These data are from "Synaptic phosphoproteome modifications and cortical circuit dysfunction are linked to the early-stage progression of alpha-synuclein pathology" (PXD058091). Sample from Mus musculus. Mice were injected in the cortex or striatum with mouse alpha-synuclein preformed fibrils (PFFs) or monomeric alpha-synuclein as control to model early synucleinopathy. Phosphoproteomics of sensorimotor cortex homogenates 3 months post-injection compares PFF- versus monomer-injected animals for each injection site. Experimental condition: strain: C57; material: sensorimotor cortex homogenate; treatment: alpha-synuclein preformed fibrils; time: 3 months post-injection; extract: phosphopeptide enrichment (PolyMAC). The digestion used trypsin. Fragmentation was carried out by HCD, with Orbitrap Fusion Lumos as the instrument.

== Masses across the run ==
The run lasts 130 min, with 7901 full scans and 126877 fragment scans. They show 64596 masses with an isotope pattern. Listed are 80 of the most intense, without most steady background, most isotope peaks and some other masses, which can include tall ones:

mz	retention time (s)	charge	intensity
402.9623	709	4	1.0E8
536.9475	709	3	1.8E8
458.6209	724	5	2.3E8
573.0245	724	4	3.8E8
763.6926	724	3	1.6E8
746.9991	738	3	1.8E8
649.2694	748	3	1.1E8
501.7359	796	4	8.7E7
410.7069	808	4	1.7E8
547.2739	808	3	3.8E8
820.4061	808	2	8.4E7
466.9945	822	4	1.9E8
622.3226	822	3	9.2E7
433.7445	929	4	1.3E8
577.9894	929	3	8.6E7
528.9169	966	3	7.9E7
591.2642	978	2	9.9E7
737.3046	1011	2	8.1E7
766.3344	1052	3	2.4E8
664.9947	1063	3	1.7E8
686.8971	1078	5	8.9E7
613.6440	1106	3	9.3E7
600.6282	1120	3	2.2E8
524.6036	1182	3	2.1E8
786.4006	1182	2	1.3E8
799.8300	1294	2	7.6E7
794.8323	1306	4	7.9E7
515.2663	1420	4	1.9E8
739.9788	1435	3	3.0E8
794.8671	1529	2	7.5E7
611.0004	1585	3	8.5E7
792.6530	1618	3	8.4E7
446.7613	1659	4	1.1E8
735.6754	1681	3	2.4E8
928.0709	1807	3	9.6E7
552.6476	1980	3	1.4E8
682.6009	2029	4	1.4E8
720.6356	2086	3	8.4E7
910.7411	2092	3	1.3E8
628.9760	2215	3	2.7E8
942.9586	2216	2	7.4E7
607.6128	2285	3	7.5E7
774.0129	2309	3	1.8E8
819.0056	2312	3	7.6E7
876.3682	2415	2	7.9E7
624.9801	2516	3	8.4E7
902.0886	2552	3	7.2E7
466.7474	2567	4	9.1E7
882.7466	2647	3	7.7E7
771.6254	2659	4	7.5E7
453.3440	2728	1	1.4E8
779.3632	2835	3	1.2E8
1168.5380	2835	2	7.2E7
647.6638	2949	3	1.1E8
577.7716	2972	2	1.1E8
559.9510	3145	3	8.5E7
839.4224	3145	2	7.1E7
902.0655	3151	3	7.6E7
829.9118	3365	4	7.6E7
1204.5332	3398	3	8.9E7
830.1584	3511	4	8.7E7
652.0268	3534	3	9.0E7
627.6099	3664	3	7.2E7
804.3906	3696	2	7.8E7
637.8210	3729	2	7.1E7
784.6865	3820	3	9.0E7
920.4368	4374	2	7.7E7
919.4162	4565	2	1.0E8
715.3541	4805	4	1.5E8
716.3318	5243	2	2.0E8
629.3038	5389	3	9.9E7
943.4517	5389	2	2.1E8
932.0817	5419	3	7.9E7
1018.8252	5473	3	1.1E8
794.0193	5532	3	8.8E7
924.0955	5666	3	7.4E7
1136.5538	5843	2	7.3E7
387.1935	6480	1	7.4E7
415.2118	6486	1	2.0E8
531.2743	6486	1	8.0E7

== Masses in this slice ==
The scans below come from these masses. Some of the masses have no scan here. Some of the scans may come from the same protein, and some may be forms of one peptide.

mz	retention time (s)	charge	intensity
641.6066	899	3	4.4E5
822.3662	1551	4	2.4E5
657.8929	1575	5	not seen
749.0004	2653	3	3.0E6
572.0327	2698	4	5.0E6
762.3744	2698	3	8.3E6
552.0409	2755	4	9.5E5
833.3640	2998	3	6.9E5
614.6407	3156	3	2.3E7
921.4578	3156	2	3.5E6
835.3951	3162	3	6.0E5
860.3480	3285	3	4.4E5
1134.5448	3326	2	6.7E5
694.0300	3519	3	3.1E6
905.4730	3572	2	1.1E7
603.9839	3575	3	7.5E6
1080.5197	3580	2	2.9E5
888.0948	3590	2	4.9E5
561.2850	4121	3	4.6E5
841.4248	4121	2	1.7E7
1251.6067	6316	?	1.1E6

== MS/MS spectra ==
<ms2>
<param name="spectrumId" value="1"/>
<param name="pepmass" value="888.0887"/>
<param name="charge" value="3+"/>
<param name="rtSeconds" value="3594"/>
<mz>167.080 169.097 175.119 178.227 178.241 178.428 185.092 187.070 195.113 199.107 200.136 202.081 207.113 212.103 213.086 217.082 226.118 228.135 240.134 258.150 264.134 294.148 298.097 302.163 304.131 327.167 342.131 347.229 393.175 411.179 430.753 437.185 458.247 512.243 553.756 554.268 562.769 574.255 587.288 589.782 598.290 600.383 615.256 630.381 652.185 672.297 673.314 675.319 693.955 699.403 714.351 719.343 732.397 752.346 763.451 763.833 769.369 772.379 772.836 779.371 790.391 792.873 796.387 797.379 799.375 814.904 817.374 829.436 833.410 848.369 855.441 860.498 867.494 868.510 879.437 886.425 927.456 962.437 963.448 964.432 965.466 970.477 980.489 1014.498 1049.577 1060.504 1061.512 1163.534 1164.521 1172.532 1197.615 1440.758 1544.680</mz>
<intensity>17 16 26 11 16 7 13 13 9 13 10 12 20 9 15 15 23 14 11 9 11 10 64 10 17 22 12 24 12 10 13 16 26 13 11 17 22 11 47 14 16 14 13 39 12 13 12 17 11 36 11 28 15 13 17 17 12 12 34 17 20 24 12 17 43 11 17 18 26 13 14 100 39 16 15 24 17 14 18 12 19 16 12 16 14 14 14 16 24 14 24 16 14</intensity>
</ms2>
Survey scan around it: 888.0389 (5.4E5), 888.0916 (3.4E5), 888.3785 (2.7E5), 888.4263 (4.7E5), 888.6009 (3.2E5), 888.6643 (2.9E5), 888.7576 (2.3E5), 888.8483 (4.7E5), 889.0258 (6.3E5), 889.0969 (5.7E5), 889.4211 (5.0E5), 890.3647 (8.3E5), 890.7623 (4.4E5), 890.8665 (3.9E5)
Fragment annotation:
298.097  b2
347.229  y3
393.175  b3-H2O
411.179  b3
437.185  internal C(cam)LY
512.243  b9++
553.756  b10-H2O++
562.769  b10++
598.290  b11++
630.381  y6
673.314  b5
675.319  b13-H2O++
699.403  y7-H3PO4
772.379  b6
779.371  y7-H2O
797.379  y7
855.441  parent-H3PO4+++
867.494  y9-H3PO4
886.425  b8
965.466  y9
1061.512  y10-NH3
1197.615  y12-H3PO4
1440.758  y15-H3PO4
What it could be: {"HC(cam)LYVVGGHTAATGC(cam)LPAS(ph)PSVSLK": "98%"}
Source protein: Ectoderm-neural cortex protein 1 (Enc1, O35709)

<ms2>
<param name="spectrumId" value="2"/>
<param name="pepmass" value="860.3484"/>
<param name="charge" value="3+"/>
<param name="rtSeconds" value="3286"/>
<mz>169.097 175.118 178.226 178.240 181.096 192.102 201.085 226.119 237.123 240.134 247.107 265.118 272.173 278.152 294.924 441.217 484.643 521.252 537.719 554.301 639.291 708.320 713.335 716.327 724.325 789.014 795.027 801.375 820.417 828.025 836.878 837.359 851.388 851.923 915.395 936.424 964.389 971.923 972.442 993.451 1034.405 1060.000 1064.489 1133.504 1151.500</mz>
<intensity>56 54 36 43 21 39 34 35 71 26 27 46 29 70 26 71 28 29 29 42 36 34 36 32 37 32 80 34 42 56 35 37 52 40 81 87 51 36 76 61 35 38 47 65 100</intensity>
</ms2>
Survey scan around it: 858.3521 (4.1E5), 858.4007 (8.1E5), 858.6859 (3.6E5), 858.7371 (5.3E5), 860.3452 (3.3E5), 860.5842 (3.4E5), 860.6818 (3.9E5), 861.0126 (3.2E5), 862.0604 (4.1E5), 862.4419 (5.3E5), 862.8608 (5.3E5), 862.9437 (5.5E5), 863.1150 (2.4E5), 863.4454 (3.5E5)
Fragment annotation:
237.123  a2
247.107  b2-H2O
265.118  b2
278.152  y2
441.217  y3
554.301  y4
639.291  b5
708.320  b6-H3PO4
724.325  y13-H3PO4++
820.417  y6
936.424  b8-H3PO4
964.389  b17-H3PO4++
993.451  b9-H3PO4
1034.405  b8
1064.489  y8
1133.504  y9-H2O
1151.500  y9
What it could be: {"YTMSRS(ph)LDGAS(ph)VSEN(deam)HEIYMK": "85%"}
Source protein: Band 4.1-like protein 3 (Epb41l3, Q9WV92)

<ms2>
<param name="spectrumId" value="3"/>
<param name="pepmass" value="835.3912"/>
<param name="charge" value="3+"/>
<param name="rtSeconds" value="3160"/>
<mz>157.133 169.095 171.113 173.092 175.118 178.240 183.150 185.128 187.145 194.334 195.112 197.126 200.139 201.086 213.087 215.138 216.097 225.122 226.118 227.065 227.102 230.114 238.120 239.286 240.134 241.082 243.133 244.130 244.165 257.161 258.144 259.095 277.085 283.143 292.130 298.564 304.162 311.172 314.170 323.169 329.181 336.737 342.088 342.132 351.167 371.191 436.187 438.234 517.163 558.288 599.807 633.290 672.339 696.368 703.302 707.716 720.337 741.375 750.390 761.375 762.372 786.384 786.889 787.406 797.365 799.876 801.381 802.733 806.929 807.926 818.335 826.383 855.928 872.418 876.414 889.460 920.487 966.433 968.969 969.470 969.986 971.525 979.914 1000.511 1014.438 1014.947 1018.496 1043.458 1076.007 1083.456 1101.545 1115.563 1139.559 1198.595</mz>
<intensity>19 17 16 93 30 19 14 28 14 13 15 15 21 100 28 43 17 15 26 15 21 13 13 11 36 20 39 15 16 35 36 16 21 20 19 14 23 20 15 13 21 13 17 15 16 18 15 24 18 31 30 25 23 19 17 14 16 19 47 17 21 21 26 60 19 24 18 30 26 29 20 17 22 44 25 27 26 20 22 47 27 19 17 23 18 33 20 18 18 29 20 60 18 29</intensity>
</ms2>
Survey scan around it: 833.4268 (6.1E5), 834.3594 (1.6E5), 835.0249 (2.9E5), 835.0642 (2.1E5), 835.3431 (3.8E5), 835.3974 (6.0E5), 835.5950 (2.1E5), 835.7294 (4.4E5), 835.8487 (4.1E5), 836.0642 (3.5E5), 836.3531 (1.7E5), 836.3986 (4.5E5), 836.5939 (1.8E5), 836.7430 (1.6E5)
Fragment annotation:
171.113  b2
175.118  y1
240.134  b3-H3PO4
304.162  y2
311.172  internal TNL-H2O
329.181  internal TNL
558.288  y9++
599.807  y10-H3PO4++
633.290  y5
696.368  b7-H3PO4
750.390  y13-H3PO4++
761.375  y6
802.733  parent-H3PO4+++
806.929  y14-H3PO4++
855.928  y14++
872.418  b15++
889.460  y7
920.487  y16-H3PO4++
969.470  y16++
1000.511  y8-H2O
1018.496  y8
1115.563  y9
1198.595  y10-H3PO4
What it could be: {"GIS(ph)QTNLITTVT(ph)PEKKAEEER": "65%", "GISQT(ph)NLITTVT(ph)PEKKAEEER": "30%"}
Source protein: Band 4.1-like protein 3 (Epb41l3, Q9WV92)

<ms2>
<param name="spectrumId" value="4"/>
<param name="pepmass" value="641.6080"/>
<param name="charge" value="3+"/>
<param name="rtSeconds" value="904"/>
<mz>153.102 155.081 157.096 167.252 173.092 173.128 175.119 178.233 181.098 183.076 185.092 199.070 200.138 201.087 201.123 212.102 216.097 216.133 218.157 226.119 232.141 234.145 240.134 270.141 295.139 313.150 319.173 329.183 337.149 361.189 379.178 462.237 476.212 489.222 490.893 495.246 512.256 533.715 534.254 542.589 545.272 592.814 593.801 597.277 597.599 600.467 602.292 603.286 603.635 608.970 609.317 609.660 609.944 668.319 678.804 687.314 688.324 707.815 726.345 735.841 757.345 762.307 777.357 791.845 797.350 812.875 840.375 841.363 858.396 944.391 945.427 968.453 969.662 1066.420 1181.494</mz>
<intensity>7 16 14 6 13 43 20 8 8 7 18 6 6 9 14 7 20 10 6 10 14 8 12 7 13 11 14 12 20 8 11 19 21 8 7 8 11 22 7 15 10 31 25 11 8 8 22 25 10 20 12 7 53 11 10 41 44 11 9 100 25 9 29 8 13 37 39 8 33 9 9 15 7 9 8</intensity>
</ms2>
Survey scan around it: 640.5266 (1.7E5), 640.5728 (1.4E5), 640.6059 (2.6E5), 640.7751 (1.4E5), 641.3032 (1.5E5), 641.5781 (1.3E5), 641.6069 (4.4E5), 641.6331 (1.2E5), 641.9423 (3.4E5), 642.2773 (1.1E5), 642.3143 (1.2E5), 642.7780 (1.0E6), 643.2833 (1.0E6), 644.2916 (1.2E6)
Fragment annotation:
173.092  a2
175.119  y1
183.076  b2-H2O
201.087  b2
216.097  y4-NH3++
319.173  y3
545.272  y5
602.292  y6
678.804  y12-NH3++
687.314  y12++
735.841  y13++
777.357  y14-H3PO4++
812.875  y15-H3PO4++
What it could be: {"EAAT(ph)PPREQTC(cam)GPEGSR": "99%"}
Source protein: ubiquitinyl hydrolase 1 (Usp35, M0QWN7)

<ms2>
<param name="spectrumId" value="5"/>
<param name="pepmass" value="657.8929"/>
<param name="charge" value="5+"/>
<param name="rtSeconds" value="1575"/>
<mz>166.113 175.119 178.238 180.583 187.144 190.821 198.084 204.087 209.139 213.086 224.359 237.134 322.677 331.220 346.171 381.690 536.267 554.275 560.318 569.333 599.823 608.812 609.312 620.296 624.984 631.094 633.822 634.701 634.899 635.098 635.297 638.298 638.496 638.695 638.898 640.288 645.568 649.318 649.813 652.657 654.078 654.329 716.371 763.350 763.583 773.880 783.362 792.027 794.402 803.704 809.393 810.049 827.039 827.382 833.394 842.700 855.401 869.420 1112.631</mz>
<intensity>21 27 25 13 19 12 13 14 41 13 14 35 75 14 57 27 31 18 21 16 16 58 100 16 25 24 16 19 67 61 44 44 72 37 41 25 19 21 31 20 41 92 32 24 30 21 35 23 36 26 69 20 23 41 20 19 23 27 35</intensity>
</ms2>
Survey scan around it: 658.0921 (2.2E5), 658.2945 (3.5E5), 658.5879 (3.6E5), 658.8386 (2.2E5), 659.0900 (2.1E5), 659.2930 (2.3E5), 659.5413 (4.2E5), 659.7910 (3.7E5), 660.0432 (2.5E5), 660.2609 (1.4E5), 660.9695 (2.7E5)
Fragment annotation:
166.113  y2++
175.119  y1
209.139  a2
237.134  b2
322.677  y5++
331.220  y2
346.171  b6++
381.690  b7++
536.267  b5-H2O
554.275  b5
638.298  parent-H3PO4^5
638.496  parent-H3PO4^5 iso1
638.695  parent-H3PO4^5 iso2
638.898  parent-H3PO4^5 iso3
What it could be: {"HVMSVHAS(ph)GDASHTARDEVDAAESTPTDRR": "25%", "HVMSVHASGDAS(ph)HTARDEVDAAESTPTDRR": "15%", "HVMSVHASGDASHT(ph)ARDEVDAAESTPTDRR": "5%"}
Source protein: Band 4.1-like protein 3 (Epb41l3, Q9WV92), if the peptide is right

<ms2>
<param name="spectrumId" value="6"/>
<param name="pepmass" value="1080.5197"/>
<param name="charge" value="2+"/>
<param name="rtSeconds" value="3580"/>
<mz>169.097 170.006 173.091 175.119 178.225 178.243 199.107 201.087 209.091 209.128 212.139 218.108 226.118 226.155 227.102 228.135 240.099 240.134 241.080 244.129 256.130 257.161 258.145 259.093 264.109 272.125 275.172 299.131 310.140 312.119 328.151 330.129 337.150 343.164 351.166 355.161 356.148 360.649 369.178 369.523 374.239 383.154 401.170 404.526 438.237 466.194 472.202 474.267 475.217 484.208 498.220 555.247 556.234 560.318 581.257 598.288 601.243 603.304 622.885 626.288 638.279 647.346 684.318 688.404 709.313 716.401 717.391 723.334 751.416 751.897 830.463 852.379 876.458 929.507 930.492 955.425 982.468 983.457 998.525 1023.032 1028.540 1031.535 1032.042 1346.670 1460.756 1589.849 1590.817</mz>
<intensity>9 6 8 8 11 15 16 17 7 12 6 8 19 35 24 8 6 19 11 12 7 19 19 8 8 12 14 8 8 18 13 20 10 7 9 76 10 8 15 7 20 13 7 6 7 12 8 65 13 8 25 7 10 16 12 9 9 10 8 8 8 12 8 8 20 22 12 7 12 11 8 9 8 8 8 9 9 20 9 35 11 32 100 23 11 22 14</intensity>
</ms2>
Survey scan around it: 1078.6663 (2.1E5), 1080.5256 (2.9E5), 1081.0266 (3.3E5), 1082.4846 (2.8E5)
Fragment annotation:
209.128  b2-NH3
226.155  b2
257.161  y2-H2O
258.145  y2-NH3
275.172  y2
374.239  y3
438.237  b4-H2O
560.318  y4
603.304  b5
647.346  y5
684.318  b13-H2O++
688.404  a6
716.401  b6
876.458  y7
929.507  b9
998.525  b10-H3PO4
1031.535  parent-H3PO4++
1346.670  y13-H3PO4
What it could be: {"KPTEFIGGVS(ph)STTQSWVQK": "50%", "KPTEFIGGVSS(ph)TTQSWVQK": "25%", "KPTEFIGGVSST(ph)TQSWVQK": "20%"}
Source protein: Band 4.1-like protein 3 (Epb41l3, Q9WV92)

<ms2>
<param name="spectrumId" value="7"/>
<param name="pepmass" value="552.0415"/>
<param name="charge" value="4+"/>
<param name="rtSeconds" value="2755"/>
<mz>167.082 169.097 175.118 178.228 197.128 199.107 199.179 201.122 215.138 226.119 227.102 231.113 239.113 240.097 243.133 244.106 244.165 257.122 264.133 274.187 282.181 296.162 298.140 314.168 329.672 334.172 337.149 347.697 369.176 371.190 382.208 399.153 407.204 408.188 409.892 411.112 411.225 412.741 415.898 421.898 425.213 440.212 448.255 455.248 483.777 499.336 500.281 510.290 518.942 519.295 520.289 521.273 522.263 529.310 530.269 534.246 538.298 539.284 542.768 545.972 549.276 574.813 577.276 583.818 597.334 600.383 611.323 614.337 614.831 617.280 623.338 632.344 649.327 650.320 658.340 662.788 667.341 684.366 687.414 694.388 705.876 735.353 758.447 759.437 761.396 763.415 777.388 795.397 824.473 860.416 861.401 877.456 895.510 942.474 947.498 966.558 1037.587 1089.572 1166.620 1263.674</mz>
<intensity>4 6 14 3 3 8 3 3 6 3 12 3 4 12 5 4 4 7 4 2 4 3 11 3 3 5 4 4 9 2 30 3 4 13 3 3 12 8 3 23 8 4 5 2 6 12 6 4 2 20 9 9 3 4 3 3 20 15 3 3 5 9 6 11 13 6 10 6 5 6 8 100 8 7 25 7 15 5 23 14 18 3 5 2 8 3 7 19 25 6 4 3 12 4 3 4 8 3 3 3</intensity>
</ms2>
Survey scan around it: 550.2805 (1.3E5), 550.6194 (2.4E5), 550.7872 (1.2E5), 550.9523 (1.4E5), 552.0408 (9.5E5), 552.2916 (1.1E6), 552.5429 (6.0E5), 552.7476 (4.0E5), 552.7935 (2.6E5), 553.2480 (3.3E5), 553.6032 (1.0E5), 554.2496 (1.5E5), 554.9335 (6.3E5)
Fragment annotation:
169.097  internal PA
175.118  y1
197.128  internal PV
199.107  internal TP
215.138  internal LE-CO
226.119  internal QP
227.102  internal PE
239.113  b2-H2O
240.097  b2-NH3
243.133  internal LE
257.122  b2
282.181  internal PAL
296.162  internal ALE-H2O
298.140  internal PEA
314.168  internal ALE
337.149  b3-NH3
369.176  internal PEAA
371.190  internal LEQ
407.204  b4-H2O
408.188  b4-NH3
411.225  internal PALE
412.741  y7++
421.898  y12+++
425.213  b4
440.212  internal PEAAA
448.255  y8++
483.777  y9++
499.336  y4
510.290  y10-H2O++
519.295  y10++
520.289  b5-H2O
521.273  b5-NH3
538.298  b5
539.284  internal PALEQ
574.813  y11-H2O++
577.276  internal PEAAAH
583.818  y11++
600.383  y5
623.338  y12-H2O++
632.344  y12++
649.327  b6-H2O
650.320  b6-NH3
667.341  b6
687.414  y6
705.876  y13++
761.396  y14-NH3++
777.388  b7-H2O
795.397  b7
824.473  y7
895.510  y8
942.474  b8
966.558  y9
1037.587  y10
1166.620  y11
1263.674  y12
What it could be: {"QQPALEQFPEAAAHSTPVKR": "99%"}
Source protein: Band 4.1-like protein 3 (Epb41l3, Q9WV92)

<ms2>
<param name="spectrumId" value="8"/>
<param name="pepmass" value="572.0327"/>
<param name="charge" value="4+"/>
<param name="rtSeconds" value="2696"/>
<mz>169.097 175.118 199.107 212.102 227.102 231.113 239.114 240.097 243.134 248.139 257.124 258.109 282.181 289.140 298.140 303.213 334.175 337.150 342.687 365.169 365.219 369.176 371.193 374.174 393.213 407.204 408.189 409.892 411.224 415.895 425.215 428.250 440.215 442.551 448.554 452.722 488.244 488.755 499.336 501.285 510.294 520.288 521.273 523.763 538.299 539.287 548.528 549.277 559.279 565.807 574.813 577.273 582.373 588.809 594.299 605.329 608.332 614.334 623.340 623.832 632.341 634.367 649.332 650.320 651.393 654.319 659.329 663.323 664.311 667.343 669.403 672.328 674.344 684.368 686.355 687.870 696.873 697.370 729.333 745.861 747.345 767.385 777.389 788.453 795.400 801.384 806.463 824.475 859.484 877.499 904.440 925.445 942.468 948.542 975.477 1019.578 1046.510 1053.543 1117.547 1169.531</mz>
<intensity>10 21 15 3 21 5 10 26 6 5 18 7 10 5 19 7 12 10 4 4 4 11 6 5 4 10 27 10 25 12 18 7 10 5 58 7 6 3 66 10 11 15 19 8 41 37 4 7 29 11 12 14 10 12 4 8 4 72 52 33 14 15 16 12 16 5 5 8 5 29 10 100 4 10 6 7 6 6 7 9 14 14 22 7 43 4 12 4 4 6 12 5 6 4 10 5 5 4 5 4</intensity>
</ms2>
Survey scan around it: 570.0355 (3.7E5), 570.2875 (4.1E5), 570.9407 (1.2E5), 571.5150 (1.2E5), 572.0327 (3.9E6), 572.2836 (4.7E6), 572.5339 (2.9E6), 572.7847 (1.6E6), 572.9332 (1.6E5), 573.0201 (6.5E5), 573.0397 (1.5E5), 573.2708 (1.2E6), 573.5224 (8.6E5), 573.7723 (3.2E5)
Against scan 7, this peptide measures about 79.96 Da heavier. Recurring here: scan 7's b2, b4, b5, b6, b7, b8, y1 and y4. Shifted by that mass, divided by the ion's charge: scan 7's y6 to 767.385, y7 to 904.440, y7++ to 452.722, y8 to 975.477, y8++ to 488.244.
Fragment annotation:
169.097  internal PA
175.118  y1
199.107  internal PE-CO
227.102  internal PE
239.114  b2-H2O
240.097  b2-NH3
243.134  internal LE
257.124  b2
258.109  internal EQ
282.181  internal PAL
298.140  internal PEA
303.213  y2
337.150  b3-NH3
369.176  internal PEAA
371.193  internal LEQ
374.174  internal FPE
407.204  b4-H2O
408.189  b4-NH3
411.224  internal PALE
425.215  b4
440.215  internal PEAAA
448.554  y12+++
452.722  y7++
488.244  y8++
499.336  y4
510.294  y10-H3PO4++
520.288  b5-H2O
521.273  b5-NH3
523.763  y9++
538.299  b5
559.279  y10++
574.813  y11-H3PO4++
577.273  internal PEAAAH
582.373  y5-H3PO4
623.340  y12-H3PO4++
649.332  b6-H2O
650.320  b6-NH3
663.323  y5-NH3
667.343  b6
669.403  y6-H3PO4
672.328  y12++
686.355  internal PALEQF
696.873  y13-H3PO4++
697.370  y13-H3PO4++ iso1
745.861  y13++
767.385  y6
777.389  b7-H2O
795.400  b7
801.384  y14-NH3++
806.463  y7-H3PO4
877.499  y8-H3PO4
904.440  y7
925.445  b8-NH3
942.468  b8
948.542  y9-H3PO4
975.477  y8
1019.578  y10-H3PO4
1046.510  y9
1117.547  y10
What it could be: {"QQPALEQFPEAAAHST(ph)PVKR": "95%", "QQPALEQFPEAAAHS(ph)TPVKR": "5%"}
Source protein: Band 4.1-like protein 3 (Epb41l3, Q9WV92)

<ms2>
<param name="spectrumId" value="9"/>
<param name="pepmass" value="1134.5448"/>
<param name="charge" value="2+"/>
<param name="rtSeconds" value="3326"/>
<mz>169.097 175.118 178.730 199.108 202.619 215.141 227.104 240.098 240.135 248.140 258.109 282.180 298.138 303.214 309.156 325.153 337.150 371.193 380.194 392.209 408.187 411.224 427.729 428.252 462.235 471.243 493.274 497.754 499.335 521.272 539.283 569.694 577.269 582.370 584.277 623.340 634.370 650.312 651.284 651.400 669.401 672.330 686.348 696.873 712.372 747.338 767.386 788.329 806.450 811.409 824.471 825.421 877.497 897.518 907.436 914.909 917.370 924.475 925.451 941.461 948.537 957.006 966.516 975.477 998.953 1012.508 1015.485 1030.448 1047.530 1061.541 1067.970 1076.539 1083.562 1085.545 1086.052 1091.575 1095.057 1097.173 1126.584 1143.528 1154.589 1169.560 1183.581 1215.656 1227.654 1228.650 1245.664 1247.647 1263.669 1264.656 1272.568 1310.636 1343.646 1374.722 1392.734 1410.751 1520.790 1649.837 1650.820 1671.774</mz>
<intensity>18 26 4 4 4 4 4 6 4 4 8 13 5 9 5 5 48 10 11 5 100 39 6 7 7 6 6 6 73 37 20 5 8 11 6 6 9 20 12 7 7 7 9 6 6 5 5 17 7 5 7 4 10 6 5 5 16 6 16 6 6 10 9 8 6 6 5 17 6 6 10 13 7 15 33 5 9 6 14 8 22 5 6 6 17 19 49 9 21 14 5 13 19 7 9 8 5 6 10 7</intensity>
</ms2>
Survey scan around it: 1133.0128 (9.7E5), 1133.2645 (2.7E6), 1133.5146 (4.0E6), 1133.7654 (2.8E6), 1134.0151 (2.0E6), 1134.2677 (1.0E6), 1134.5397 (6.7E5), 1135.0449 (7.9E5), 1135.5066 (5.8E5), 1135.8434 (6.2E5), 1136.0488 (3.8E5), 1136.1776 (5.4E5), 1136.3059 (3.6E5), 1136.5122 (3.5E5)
Against scan 8, the neutral mass is about 17.03 Da lighter. The peaks in common include that scan's y1, y2, y4, y6, y8 and y12++. Shifted by that mass: that scan's b2 to 240.098, b4 to 408.187, b5 to 521.272, b6 to 650.312.
Fragment annotation:
169.097  internal PA
175.118  y1
199.108  internal PE-CO
227.104  internal PE
240.098  b2
258.109  internal EQ
282.180  internal PAL
298.138  internal PEA
303.214  y2
309.156  a3
337.150  b3
371.193  internal LEQ
380.194  a4
408.187  b4
411.224  internal PALE
493.274  a5
499.335  y4
521.272  b5
539.283  internal PALEQ
577.269  internal PEAAAH
582.370  y5-H3PO4
623.340  y12-H3PO4++
650.312  b6
669.401  y6-H3PO4
672.330  y12++
686.348  internal PALEQF
696.873  y13-H3PO4++
767.386  y6
825.421  y15-H3PO4++
877.497  y8-H3PO4
907.436  b8-H2O
948.537  y9-H3PO4
975.477  y8
1245.664  y12-H3PO4
1343.646  y12
1392.734  y13-H3PO4
1520.790  y14-H3PO4
1649.837  y15-H3PO4
1671.774  b16-H3PO4
What it could be: {"(pyro)-QQPALEQFPEAAAHST(ph)PVKR": "95%", "(pyro)-QQPALEQFPEAAAHS(ph)TPVKR": "5%"}
Source protein: Band 4.1-like protein 3 (Epb41l3, Q9WV92)

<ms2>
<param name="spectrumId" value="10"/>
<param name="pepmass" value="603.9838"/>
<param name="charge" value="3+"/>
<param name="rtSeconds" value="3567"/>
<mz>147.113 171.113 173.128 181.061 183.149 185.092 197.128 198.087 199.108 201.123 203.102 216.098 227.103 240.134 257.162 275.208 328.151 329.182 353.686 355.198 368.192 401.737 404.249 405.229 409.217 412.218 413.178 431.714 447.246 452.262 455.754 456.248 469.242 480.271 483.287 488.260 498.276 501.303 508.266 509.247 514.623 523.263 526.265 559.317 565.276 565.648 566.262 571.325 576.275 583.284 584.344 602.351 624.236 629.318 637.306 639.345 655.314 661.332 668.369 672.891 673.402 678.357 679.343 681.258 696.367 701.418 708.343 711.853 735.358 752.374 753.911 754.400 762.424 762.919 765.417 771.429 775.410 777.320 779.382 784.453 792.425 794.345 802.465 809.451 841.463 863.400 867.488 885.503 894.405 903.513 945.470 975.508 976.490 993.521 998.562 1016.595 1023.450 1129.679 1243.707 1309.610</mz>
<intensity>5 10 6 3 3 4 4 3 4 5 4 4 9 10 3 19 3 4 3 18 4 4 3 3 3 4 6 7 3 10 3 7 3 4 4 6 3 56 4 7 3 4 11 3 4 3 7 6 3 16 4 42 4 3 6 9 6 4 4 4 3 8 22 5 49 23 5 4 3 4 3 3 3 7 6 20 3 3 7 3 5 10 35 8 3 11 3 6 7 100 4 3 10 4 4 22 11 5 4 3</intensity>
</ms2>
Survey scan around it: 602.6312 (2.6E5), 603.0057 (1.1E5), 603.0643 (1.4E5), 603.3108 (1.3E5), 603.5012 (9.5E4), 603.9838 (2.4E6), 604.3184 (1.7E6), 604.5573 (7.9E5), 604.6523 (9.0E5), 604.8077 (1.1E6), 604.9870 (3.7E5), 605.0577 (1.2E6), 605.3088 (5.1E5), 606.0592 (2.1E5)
Fragment annotation:
147.113  y1
171.113  b2
173.128  internal TV-CO
185.092  internal TT-H2O
198.087  internal TN-H2O
199.108  internal TP
201.123  internal TV
203.102  internal TT
216.098  internal TN
227.103  internal PE
240.134  b3-H3PO4
275.208  y2
328.151  internal TPE
329.182  internal TNL
355.198  internal PEK
368.192  b4-H3PO4
401.737  y7++
404.249  y3
452.262  y8++
456.248  internal TPEK
469.242  b5-H3PO4
483.287  y4-H2O
501.303  y4
571.325  parent-H3PO4+++
583.284  b6-H3PO4
584.344  y5-H2O
602.351  y5
672.891  y12++
681.258  b6
696.367  b7-H3PO4
701.418  y6
771.429  y14-H3PO4++
777.320  b7-NH3
784.453  y7-H2O
794.345  b7
802.465  y7
809.451  b8-H3PO4
885.503  y8-H2O
903.513  y8
1016.595  y9
1129.679  y10
1243.707  y11
What it could be: {"GIS(ph)QTNLITTVTPEKK": "99%"}
Source protein: Band 4.1-like protein 3 (Epb41l3, Q9WV92)
Looks chimeric with: QLFHPEQLITGKEDAANNYAR (4+, m/z 604.56): y3 409.217, y4 523.263, y5 637.306, y6 708.343, b6 752.374, y7 779.382, y8 894.405, y9 1023.450, y12 1309.610

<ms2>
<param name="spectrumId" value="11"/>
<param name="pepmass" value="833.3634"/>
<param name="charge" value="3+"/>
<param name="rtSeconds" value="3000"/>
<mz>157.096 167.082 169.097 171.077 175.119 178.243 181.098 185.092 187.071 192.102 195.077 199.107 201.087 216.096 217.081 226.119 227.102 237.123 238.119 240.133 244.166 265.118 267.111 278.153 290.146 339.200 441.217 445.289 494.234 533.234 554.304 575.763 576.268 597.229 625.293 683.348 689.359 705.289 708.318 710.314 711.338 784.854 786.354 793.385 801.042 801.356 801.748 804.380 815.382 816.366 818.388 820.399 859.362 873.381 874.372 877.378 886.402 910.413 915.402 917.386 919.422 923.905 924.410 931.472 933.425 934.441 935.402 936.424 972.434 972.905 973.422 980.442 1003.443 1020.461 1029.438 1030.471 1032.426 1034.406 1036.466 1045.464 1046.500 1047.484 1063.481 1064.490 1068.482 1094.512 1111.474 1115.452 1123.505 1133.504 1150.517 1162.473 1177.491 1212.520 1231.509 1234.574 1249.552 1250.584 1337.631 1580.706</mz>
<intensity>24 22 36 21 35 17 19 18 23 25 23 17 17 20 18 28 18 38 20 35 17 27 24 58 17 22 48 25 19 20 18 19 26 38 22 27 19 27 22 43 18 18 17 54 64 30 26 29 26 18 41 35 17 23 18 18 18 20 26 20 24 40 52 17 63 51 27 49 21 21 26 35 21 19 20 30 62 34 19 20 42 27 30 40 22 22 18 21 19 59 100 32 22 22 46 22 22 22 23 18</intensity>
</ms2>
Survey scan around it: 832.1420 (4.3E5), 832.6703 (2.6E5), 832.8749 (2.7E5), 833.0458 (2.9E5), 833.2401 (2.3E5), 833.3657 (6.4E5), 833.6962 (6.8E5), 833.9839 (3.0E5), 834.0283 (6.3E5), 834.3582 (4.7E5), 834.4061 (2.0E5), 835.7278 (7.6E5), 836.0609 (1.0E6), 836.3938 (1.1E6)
Fragment annotation:
216.096  internal GAS
237.123  a2
265.118  b2
278.153  y2
441.217  y3
494.234  internal NHEI
554.304  y4
575.763  y9++
576.268  b11-H3PO4++
625.293  y10++
683.348  y5
708.318  b6-H3PO4
820.399  y6
923.905  b17-H3PO4++
924.410  b17-H3PO4++ iso1
934.441  y7
936.424  b8-H3PO4
972.905  b17++
980.442  b18-H3PO4++
1029.438  b18++
1034.406  b8
1045.464  y8-H2O
1063.481  y8
1064.490  b10-H3PO4
1068.482  y19-H3PO4++
1133.504  y9-NH3
1150.517  y9
1162.473  b10
1250.584  b12-H3PO4
1337.631  b13-H3PO4
1580.706  b15-H3PO4
What it could be: {"YTMSRS(ph)LDGASVSENHEIYMK": "50%", "YTMS(ph)RSLDGASVSENHEIYMK": "45%"}
Source protein: Band 4.1-like protein 3 (Epb41l3, Q9WV92)

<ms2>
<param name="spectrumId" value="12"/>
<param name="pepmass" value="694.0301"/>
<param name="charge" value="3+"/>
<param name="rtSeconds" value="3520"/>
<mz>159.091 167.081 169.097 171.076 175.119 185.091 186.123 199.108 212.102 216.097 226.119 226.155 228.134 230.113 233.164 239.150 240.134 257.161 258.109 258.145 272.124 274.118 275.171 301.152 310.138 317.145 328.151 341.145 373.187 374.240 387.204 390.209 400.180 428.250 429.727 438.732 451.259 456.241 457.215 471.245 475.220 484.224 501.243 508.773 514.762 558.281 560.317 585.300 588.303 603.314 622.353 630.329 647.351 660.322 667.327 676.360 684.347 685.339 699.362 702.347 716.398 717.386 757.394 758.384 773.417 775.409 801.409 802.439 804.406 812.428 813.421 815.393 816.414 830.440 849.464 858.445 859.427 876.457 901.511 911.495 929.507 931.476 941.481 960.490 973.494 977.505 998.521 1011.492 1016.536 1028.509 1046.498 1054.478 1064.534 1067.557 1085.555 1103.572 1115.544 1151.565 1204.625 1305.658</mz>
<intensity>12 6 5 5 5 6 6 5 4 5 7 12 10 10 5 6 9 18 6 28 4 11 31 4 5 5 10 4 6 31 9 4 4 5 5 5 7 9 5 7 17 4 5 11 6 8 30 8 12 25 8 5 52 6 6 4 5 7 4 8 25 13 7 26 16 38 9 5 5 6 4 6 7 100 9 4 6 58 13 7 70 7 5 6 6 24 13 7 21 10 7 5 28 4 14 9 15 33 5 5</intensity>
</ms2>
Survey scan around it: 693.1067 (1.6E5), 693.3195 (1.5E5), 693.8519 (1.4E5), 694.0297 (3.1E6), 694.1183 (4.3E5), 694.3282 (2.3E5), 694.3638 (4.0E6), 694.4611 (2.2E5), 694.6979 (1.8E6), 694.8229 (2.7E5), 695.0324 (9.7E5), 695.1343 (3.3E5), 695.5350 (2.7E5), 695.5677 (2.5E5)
Fragment annotation:
159.091  imm(W)
199.108  internal PT
212.102  internal TQ-H2O
216.097  internal QS
226.155  b2
228.134  internal VQ
230.113  internal TQ
257.161  y2-H2O
258.145  y2-NH3
274.118  internal SW
275.171  y2
301.152  internal GGVS
310.138  internal PTE-H2O
317.145  internal TQS
328.151  internal PTE
373.187  internal SWV
374.240  y3
428.250  a4
429.727  y7-H2O++
438.732  y7++
456.241  b4
475.220  internal PTEF
501.243  internal QSWV
508.773  b10++
560.317  y4
585.300  b5-H2O
588.303  internal PTEFI
603.314  b5
630.329  y5-NH3
647.351  y5
716.398  b6
757.394  y6-H2O
758.384  y6-NH3
773.417  b7
775.409  y6
802.439  a8
804.406  y15-NH3++
812.428  b8-H2O
813.421  b8-NH3
830.440  b8
858.445  y7-H2O
859.427  y7-NH3
876.457  y7
901.511  a9
911.495  b9-H2O
929.507  b9
977.505  y8
998.521  b10-H2O
1016.536  b10
1064.534  y9
1085.555  b11-H2O
1103.572  b11
1151.565  y10
1204.625  b12
1305.658  b13
What it could be: {"KPTEFIGGVSSTTQSWVQK": "99%"}
Source protein: Band 4.1-like protein 3 (Epb41l3, Q9WV92)

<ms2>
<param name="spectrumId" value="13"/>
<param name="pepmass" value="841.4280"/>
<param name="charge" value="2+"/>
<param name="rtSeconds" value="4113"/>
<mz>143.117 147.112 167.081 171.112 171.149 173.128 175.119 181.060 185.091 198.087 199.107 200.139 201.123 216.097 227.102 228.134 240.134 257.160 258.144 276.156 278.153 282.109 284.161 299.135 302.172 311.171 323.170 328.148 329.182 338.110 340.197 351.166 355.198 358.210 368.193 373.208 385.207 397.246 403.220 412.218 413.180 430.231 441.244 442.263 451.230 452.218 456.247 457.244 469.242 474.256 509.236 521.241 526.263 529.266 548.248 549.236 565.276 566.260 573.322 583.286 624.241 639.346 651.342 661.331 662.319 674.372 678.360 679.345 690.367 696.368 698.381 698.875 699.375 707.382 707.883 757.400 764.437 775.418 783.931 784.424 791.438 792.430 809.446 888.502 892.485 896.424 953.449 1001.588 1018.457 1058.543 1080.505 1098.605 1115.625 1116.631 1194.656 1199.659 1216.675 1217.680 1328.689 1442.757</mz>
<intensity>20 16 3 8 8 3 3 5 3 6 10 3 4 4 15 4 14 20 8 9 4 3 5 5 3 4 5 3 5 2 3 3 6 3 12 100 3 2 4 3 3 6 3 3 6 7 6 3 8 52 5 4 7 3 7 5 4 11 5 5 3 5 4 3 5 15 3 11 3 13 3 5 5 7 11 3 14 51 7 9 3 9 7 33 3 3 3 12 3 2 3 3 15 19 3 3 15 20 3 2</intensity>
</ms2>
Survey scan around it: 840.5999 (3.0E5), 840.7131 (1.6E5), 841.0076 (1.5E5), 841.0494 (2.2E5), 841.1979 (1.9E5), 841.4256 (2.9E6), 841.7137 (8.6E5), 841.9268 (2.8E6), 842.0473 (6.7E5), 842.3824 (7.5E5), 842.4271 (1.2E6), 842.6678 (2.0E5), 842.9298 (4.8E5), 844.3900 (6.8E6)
Against scan 10, this peptide measures about 128.09 Da lighter. The peaks in common include scan 10's b2 and y1. Shifted by that mass: scan 10's y3 to 276.156 (y2 here), y4 to 373.208 (y3 here), y5 to 474.256 (y4 here), y6 to 573.322 (y5 here), y7 to 674.372 (y6 here).
Fragment annotation:
143.117  a2
147.112  y1
171.112  b2
173.128  internal TV-CO
198.087  internal TN-H2O
199.107  internal TP
200.139  internal NL-CO
201.123  internal TV
216.097  internal TN
227.102  internal PE
228.134  internal NL
240.134  b3-H3PO4
258.144  y2-H2O
276.156  y2
284.161  internal TTV-H2O
302.172  internal TTV
311.171  internal TNL-H2O
328.148  internal TPE
329.182  internal TNL
338.110  b3
355.198  y3-H2O
368.193  b4-H3PO4
373.208  y3
403.220  internal TTVT
442.263  internal TNLI
456.247  y4-H2O
469.242  b5-H3PO4
474.256  y4
573.322  y5
583.286  b6-H3PO4
674.372  y6
696.368  b7-H3PO4
707.382  y13-H3PO4++
707.883  y13-H3PO4++ iso1
757.400  y7-H2O
775.418  y7
792.430  parent-H3PO4++
809.446  b8-H3PO4
888.502  y8
1001.588  y9
1098.605  y10-NH3
1115.625  y10
1116.631  y10 iso1
1199.659  y11-NH3
1216.675  y11
1217.680  y11 iso1
What it could be: {"GIS(ph)QTNLITTVTPEK": "99%"}
Source protein: Band 4.1-like protein 3 (Epb41l3, Q9WV92)

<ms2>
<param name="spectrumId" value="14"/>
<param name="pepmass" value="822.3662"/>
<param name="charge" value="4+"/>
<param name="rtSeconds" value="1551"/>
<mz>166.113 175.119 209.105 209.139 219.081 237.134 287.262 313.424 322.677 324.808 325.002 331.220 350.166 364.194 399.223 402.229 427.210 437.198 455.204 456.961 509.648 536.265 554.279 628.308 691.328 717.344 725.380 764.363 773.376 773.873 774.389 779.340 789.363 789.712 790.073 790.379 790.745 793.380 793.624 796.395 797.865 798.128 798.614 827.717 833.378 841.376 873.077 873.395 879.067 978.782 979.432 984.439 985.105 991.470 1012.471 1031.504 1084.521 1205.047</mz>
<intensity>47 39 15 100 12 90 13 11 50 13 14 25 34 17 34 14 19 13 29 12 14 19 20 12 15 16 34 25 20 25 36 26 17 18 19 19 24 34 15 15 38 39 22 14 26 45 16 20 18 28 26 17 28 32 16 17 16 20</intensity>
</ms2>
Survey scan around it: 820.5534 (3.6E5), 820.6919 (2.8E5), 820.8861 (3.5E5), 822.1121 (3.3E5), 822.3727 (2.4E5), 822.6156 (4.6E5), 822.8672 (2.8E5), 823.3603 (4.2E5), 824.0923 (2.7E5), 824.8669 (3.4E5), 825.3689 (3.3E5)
Fragment annotation:
166.113  y2++
175.119  y1
209.139  a2
237.134  b2
322.677  y5++
331.220  y2
350.166  b3-H2O
364.194  y6-H2O++
427.210  a4
437.198  b4-H2O
455.204  b4
536.265  b5-H2O
554.279  b5
691.328  b6
What it could be: {"HVMSVHAS(ph)GDASHTARDEVDAAESTPTDRR as its M+1 isotope": "25%", "HVMSVHASGDASHTARDEVDAAEST(ph)PTDRR as its M+1 isotope": "15%", "HVMSVHASGDAS(ph)HTARDEVDAAESTPTDRR as its M+1 isotope": "10%"}
Source protein: Band 4.1-like protein 3 (Epb41l3, Q9WV92), if the peptide is right

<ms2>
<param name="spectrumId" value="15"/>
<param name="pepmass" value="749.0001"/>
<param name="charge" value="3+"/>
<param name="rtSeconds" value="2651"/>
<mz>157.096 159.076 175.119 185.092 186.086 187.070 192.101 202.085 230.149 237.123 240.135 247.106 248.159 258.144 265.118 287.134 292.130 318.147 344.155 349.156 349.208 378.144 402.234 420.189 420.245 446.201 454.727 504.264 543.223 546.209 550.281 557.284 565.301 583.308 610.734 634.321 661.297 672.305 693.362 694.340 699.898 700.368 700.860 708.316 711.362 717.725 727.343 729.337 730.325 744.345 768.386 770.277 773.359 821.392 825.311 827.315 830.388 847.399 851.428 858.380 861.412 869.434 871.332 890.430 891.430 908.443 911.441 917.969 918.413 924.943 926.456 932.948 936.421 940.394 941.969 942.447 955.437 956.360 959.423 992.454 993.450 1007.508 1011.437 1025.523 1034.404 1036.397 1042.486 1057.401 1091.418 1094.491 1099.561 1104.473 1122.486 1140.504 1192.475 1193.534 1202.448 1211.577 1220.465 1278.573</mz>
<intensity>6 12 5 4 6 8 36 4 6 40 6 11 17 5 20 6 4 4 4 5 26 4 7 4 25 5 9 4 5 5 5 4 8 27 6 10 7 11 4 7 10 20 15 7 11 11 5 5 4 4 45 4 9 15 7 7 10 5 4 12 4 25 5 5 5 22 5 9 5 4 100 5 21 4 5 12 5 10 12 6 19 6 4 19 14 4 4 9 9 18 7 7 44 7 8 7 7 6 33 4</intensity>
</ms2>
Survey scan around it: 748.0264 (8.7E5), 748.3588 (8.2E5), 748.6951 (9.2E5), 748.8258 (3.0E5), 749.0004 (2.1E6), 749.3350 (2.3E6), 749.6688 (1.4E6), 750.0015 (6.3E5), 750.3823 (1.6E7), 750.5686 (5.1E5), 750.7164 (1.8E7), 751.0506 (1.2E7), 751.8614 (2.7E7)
Fragment annotation:
157.096  internal VG
159.076  internal GT
186.086  internal GQ
187.070  internal GE
230.149  y2-H2O
237.123  a2
240.135  internal VGT-H2O
247.106  b2-H2O
248.159  y2
258.144  internal VGT
265.118  b2
287.134  internal TGQ
292.130  internal QY
344.155  internal GTGQ
349.208  y3
378.144  b3-H2O
402.234  y4-H2O
420.189  internal GQYA
420.245  y4
454.727  y9-H2O++
504.264  y10-H2O++
546.209  b9++
565.301  y5-H2O
583.308  y5
610.734  b10++
693.362  y6-H2O
694.340  y6-NH3
708.316  b6-H3PO4
711.362  y6
768.386  y7
821.392  b7-H3PO4
851.428  y8-H2O
869.434  y8
908.443  y9-H2O
926.456  y9
936.421  b8-H3PO4
993.450  b9-H3PO4
1007.508  y10-H2O
1025.523  y10
1034.404  b8
1091.418  b9
1122.486  b10-H3PO4
1202.448  b10-H2O
1211.577  y12
1220.465  b10
1278.573  b12-H3PO4
What it could be: {"YTMSRS(ph)LDGEVGTGQYATTK": "55%", "YTMS(ph)RSLDGEVGTGQYATTK": "40%"}
Source protein: a variant or close relative of Band 4.1-like protein 3 (Epb41l3, Q9WV92)

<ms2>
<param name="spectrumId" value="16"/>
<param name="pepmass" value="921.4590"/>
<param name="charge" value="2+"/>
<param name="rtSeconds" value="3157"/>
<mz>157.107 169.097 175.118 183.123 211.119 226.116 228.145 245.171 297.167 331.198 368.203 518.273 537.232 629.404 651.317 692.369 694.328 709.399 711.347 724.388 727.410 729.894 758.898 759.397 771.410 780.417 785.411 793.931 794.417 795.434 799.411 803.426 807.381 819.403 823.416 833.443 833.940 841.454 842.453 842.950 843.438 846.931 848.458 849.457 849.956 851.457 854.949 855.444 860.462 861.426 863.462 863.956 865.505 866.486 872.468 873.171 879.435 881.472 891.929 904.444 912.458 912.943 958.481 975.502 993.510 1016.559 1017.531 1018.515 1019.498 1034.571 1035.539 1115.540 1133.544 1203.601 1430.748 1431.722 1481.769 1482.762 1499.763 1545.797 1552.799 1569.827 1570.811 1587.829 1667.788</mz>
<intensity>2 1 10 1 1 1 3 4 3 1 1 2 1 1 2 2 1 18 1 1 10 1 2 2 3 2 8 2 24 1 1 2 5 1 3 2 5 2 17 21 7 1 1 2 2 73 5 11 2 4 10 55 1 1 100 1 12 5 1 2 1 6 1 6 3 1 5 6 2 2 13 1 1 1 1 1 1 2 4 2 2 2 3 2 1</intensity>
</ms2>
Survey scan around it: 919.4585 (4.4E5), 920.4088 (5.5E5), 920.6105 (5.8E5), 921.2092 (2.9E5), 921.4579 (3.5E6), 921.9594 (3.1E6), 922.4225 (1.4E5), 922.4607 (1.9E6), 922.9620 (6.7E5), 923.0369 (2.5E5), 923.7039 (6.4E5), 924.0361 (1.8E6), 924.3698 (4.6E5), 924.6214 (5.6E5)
Fragment annotation:
157.107  y1-H2O
169.097  internal PA
175.118  y1
211.119  b2-NH3
228.145  b2
297.167  b3-H3PO4
368.203  b4-H3PO4
518.273  y8++
537.232  internal PYFE
694.328  y5-NH3
709.399  b7-H3PO4
711.347  y5
724.388  y12++
758.898  y13-H3PO4++
759.397  y13-H3PO4++ iso1
785.411  b14-H3PO4++
794.417  y14-H3PO4++
807.381  b7
861.426  y7-H2O
865.505  b8-H3PO4
872.468  parent-H3PO4++
879.435  y7
912.458  parent-H2O++
912.943  parent-NH3++
1017.531  y8-H2O
1018.515  y8-NH3
1035.539  y8
1133.544  y9-NH3
1430.748  y12-NH3
1569.827  b14-H3PO4
1587.829  y14-H3PO4
1667.788  b14
What it could be: {"RAS(ph)ALIDRPAPYFER": "99%"}
Source protein: Band 4.1-like protein 3 (Epb41l3, Q9WV92)

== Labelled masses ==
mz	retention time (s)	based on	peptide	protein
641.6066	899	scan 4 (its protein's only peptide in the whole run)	EAAT(ph)PPREQTC(cam)GPEGSR	Usp35 (rests on one peptide)
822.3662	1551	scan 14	HVMSVHAS(ph)GDASHTARDEVDAAESTPTDRR as its M+1 isotope (only a guess)	Epb41l3, if the peptide is right
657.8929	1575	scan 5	HVMSVHAS(ph)GDASHTARDEVDAAESTPTDRR (only a guess)	Epb41l3, if the peptide is right
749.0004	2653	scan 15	YTMSRS(ph)LDGEVGTGQYATTK (site uncertain)	a variant or close relative of Epb41l3
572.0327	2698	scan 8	QQPALEQFPEAAAHST(ph)PVKR (site uncertain)	Epb41l3
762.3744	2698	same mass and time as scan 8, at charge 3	QQPALEQFPEAAAHST(ph)PVKR (site uncertain)	Epb41l3
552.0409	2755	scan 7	QQPALEQFPEAAAHSTPVKR	Epb41l3
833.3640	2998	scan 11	YTMSRS(ph)LDGASVSENHEIYMK (site uncertain)	Epb41l3
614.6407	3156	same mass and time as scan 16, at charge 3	RAS(ph)ALIDRPAPYFER	Epb41l3
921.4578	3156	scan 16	RAS(ph)ALIDRPAPYFER	Epb41l3
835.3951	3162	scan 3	GIS(ph)QTNLITTVT(ph)PEKKAEEER (site uncertain)	Epb41l3
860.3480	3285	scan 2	YTMSRS(ph)LDGAS(ph)VSEN(deam)HEIYMK	Epb41l3
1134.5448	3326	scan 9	(pyro)-QQPALEQFPEAAAHST(ph)PVKR (site uncertain)	Epb41l3
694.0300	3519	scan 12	KPTEFIGGVSSTTQSWVQK	Epb41l3
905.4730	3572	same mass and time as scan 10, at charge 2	GIS(ph)QTNLITTVTPEKK	Epb41l3
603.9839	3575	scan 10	GIS(ph)QTNLITTVTPEKK	Epb41l3
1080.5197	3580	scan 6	KPTEFIGGVS(ph)STTQSWVQK (site uncertain)	Epb41l3
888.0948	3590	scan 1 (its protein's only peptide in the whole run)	HC(cam)LYVVGGHTAATGC(cam)LPAS(ph)PSVSLK	Enc1 (rests on one peptide)
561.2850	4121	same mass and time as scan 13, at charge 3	GIS(ph)QTNLITTVTPEK	Epb41l3
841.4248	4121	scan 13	GIS(ph)QTNLITTVTPEK	Epb41l3
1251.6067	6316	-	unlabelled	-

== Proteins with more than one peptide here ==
- Scans 2, 3, 6, 7, 8, 9, 10, 11, 12, 13, 15 and 16: 8 peptides of Band 4.1-like protein 3 (Epb41l3, Q9WV92) or of its close relatives. Scans 5 and 14 may belong here too.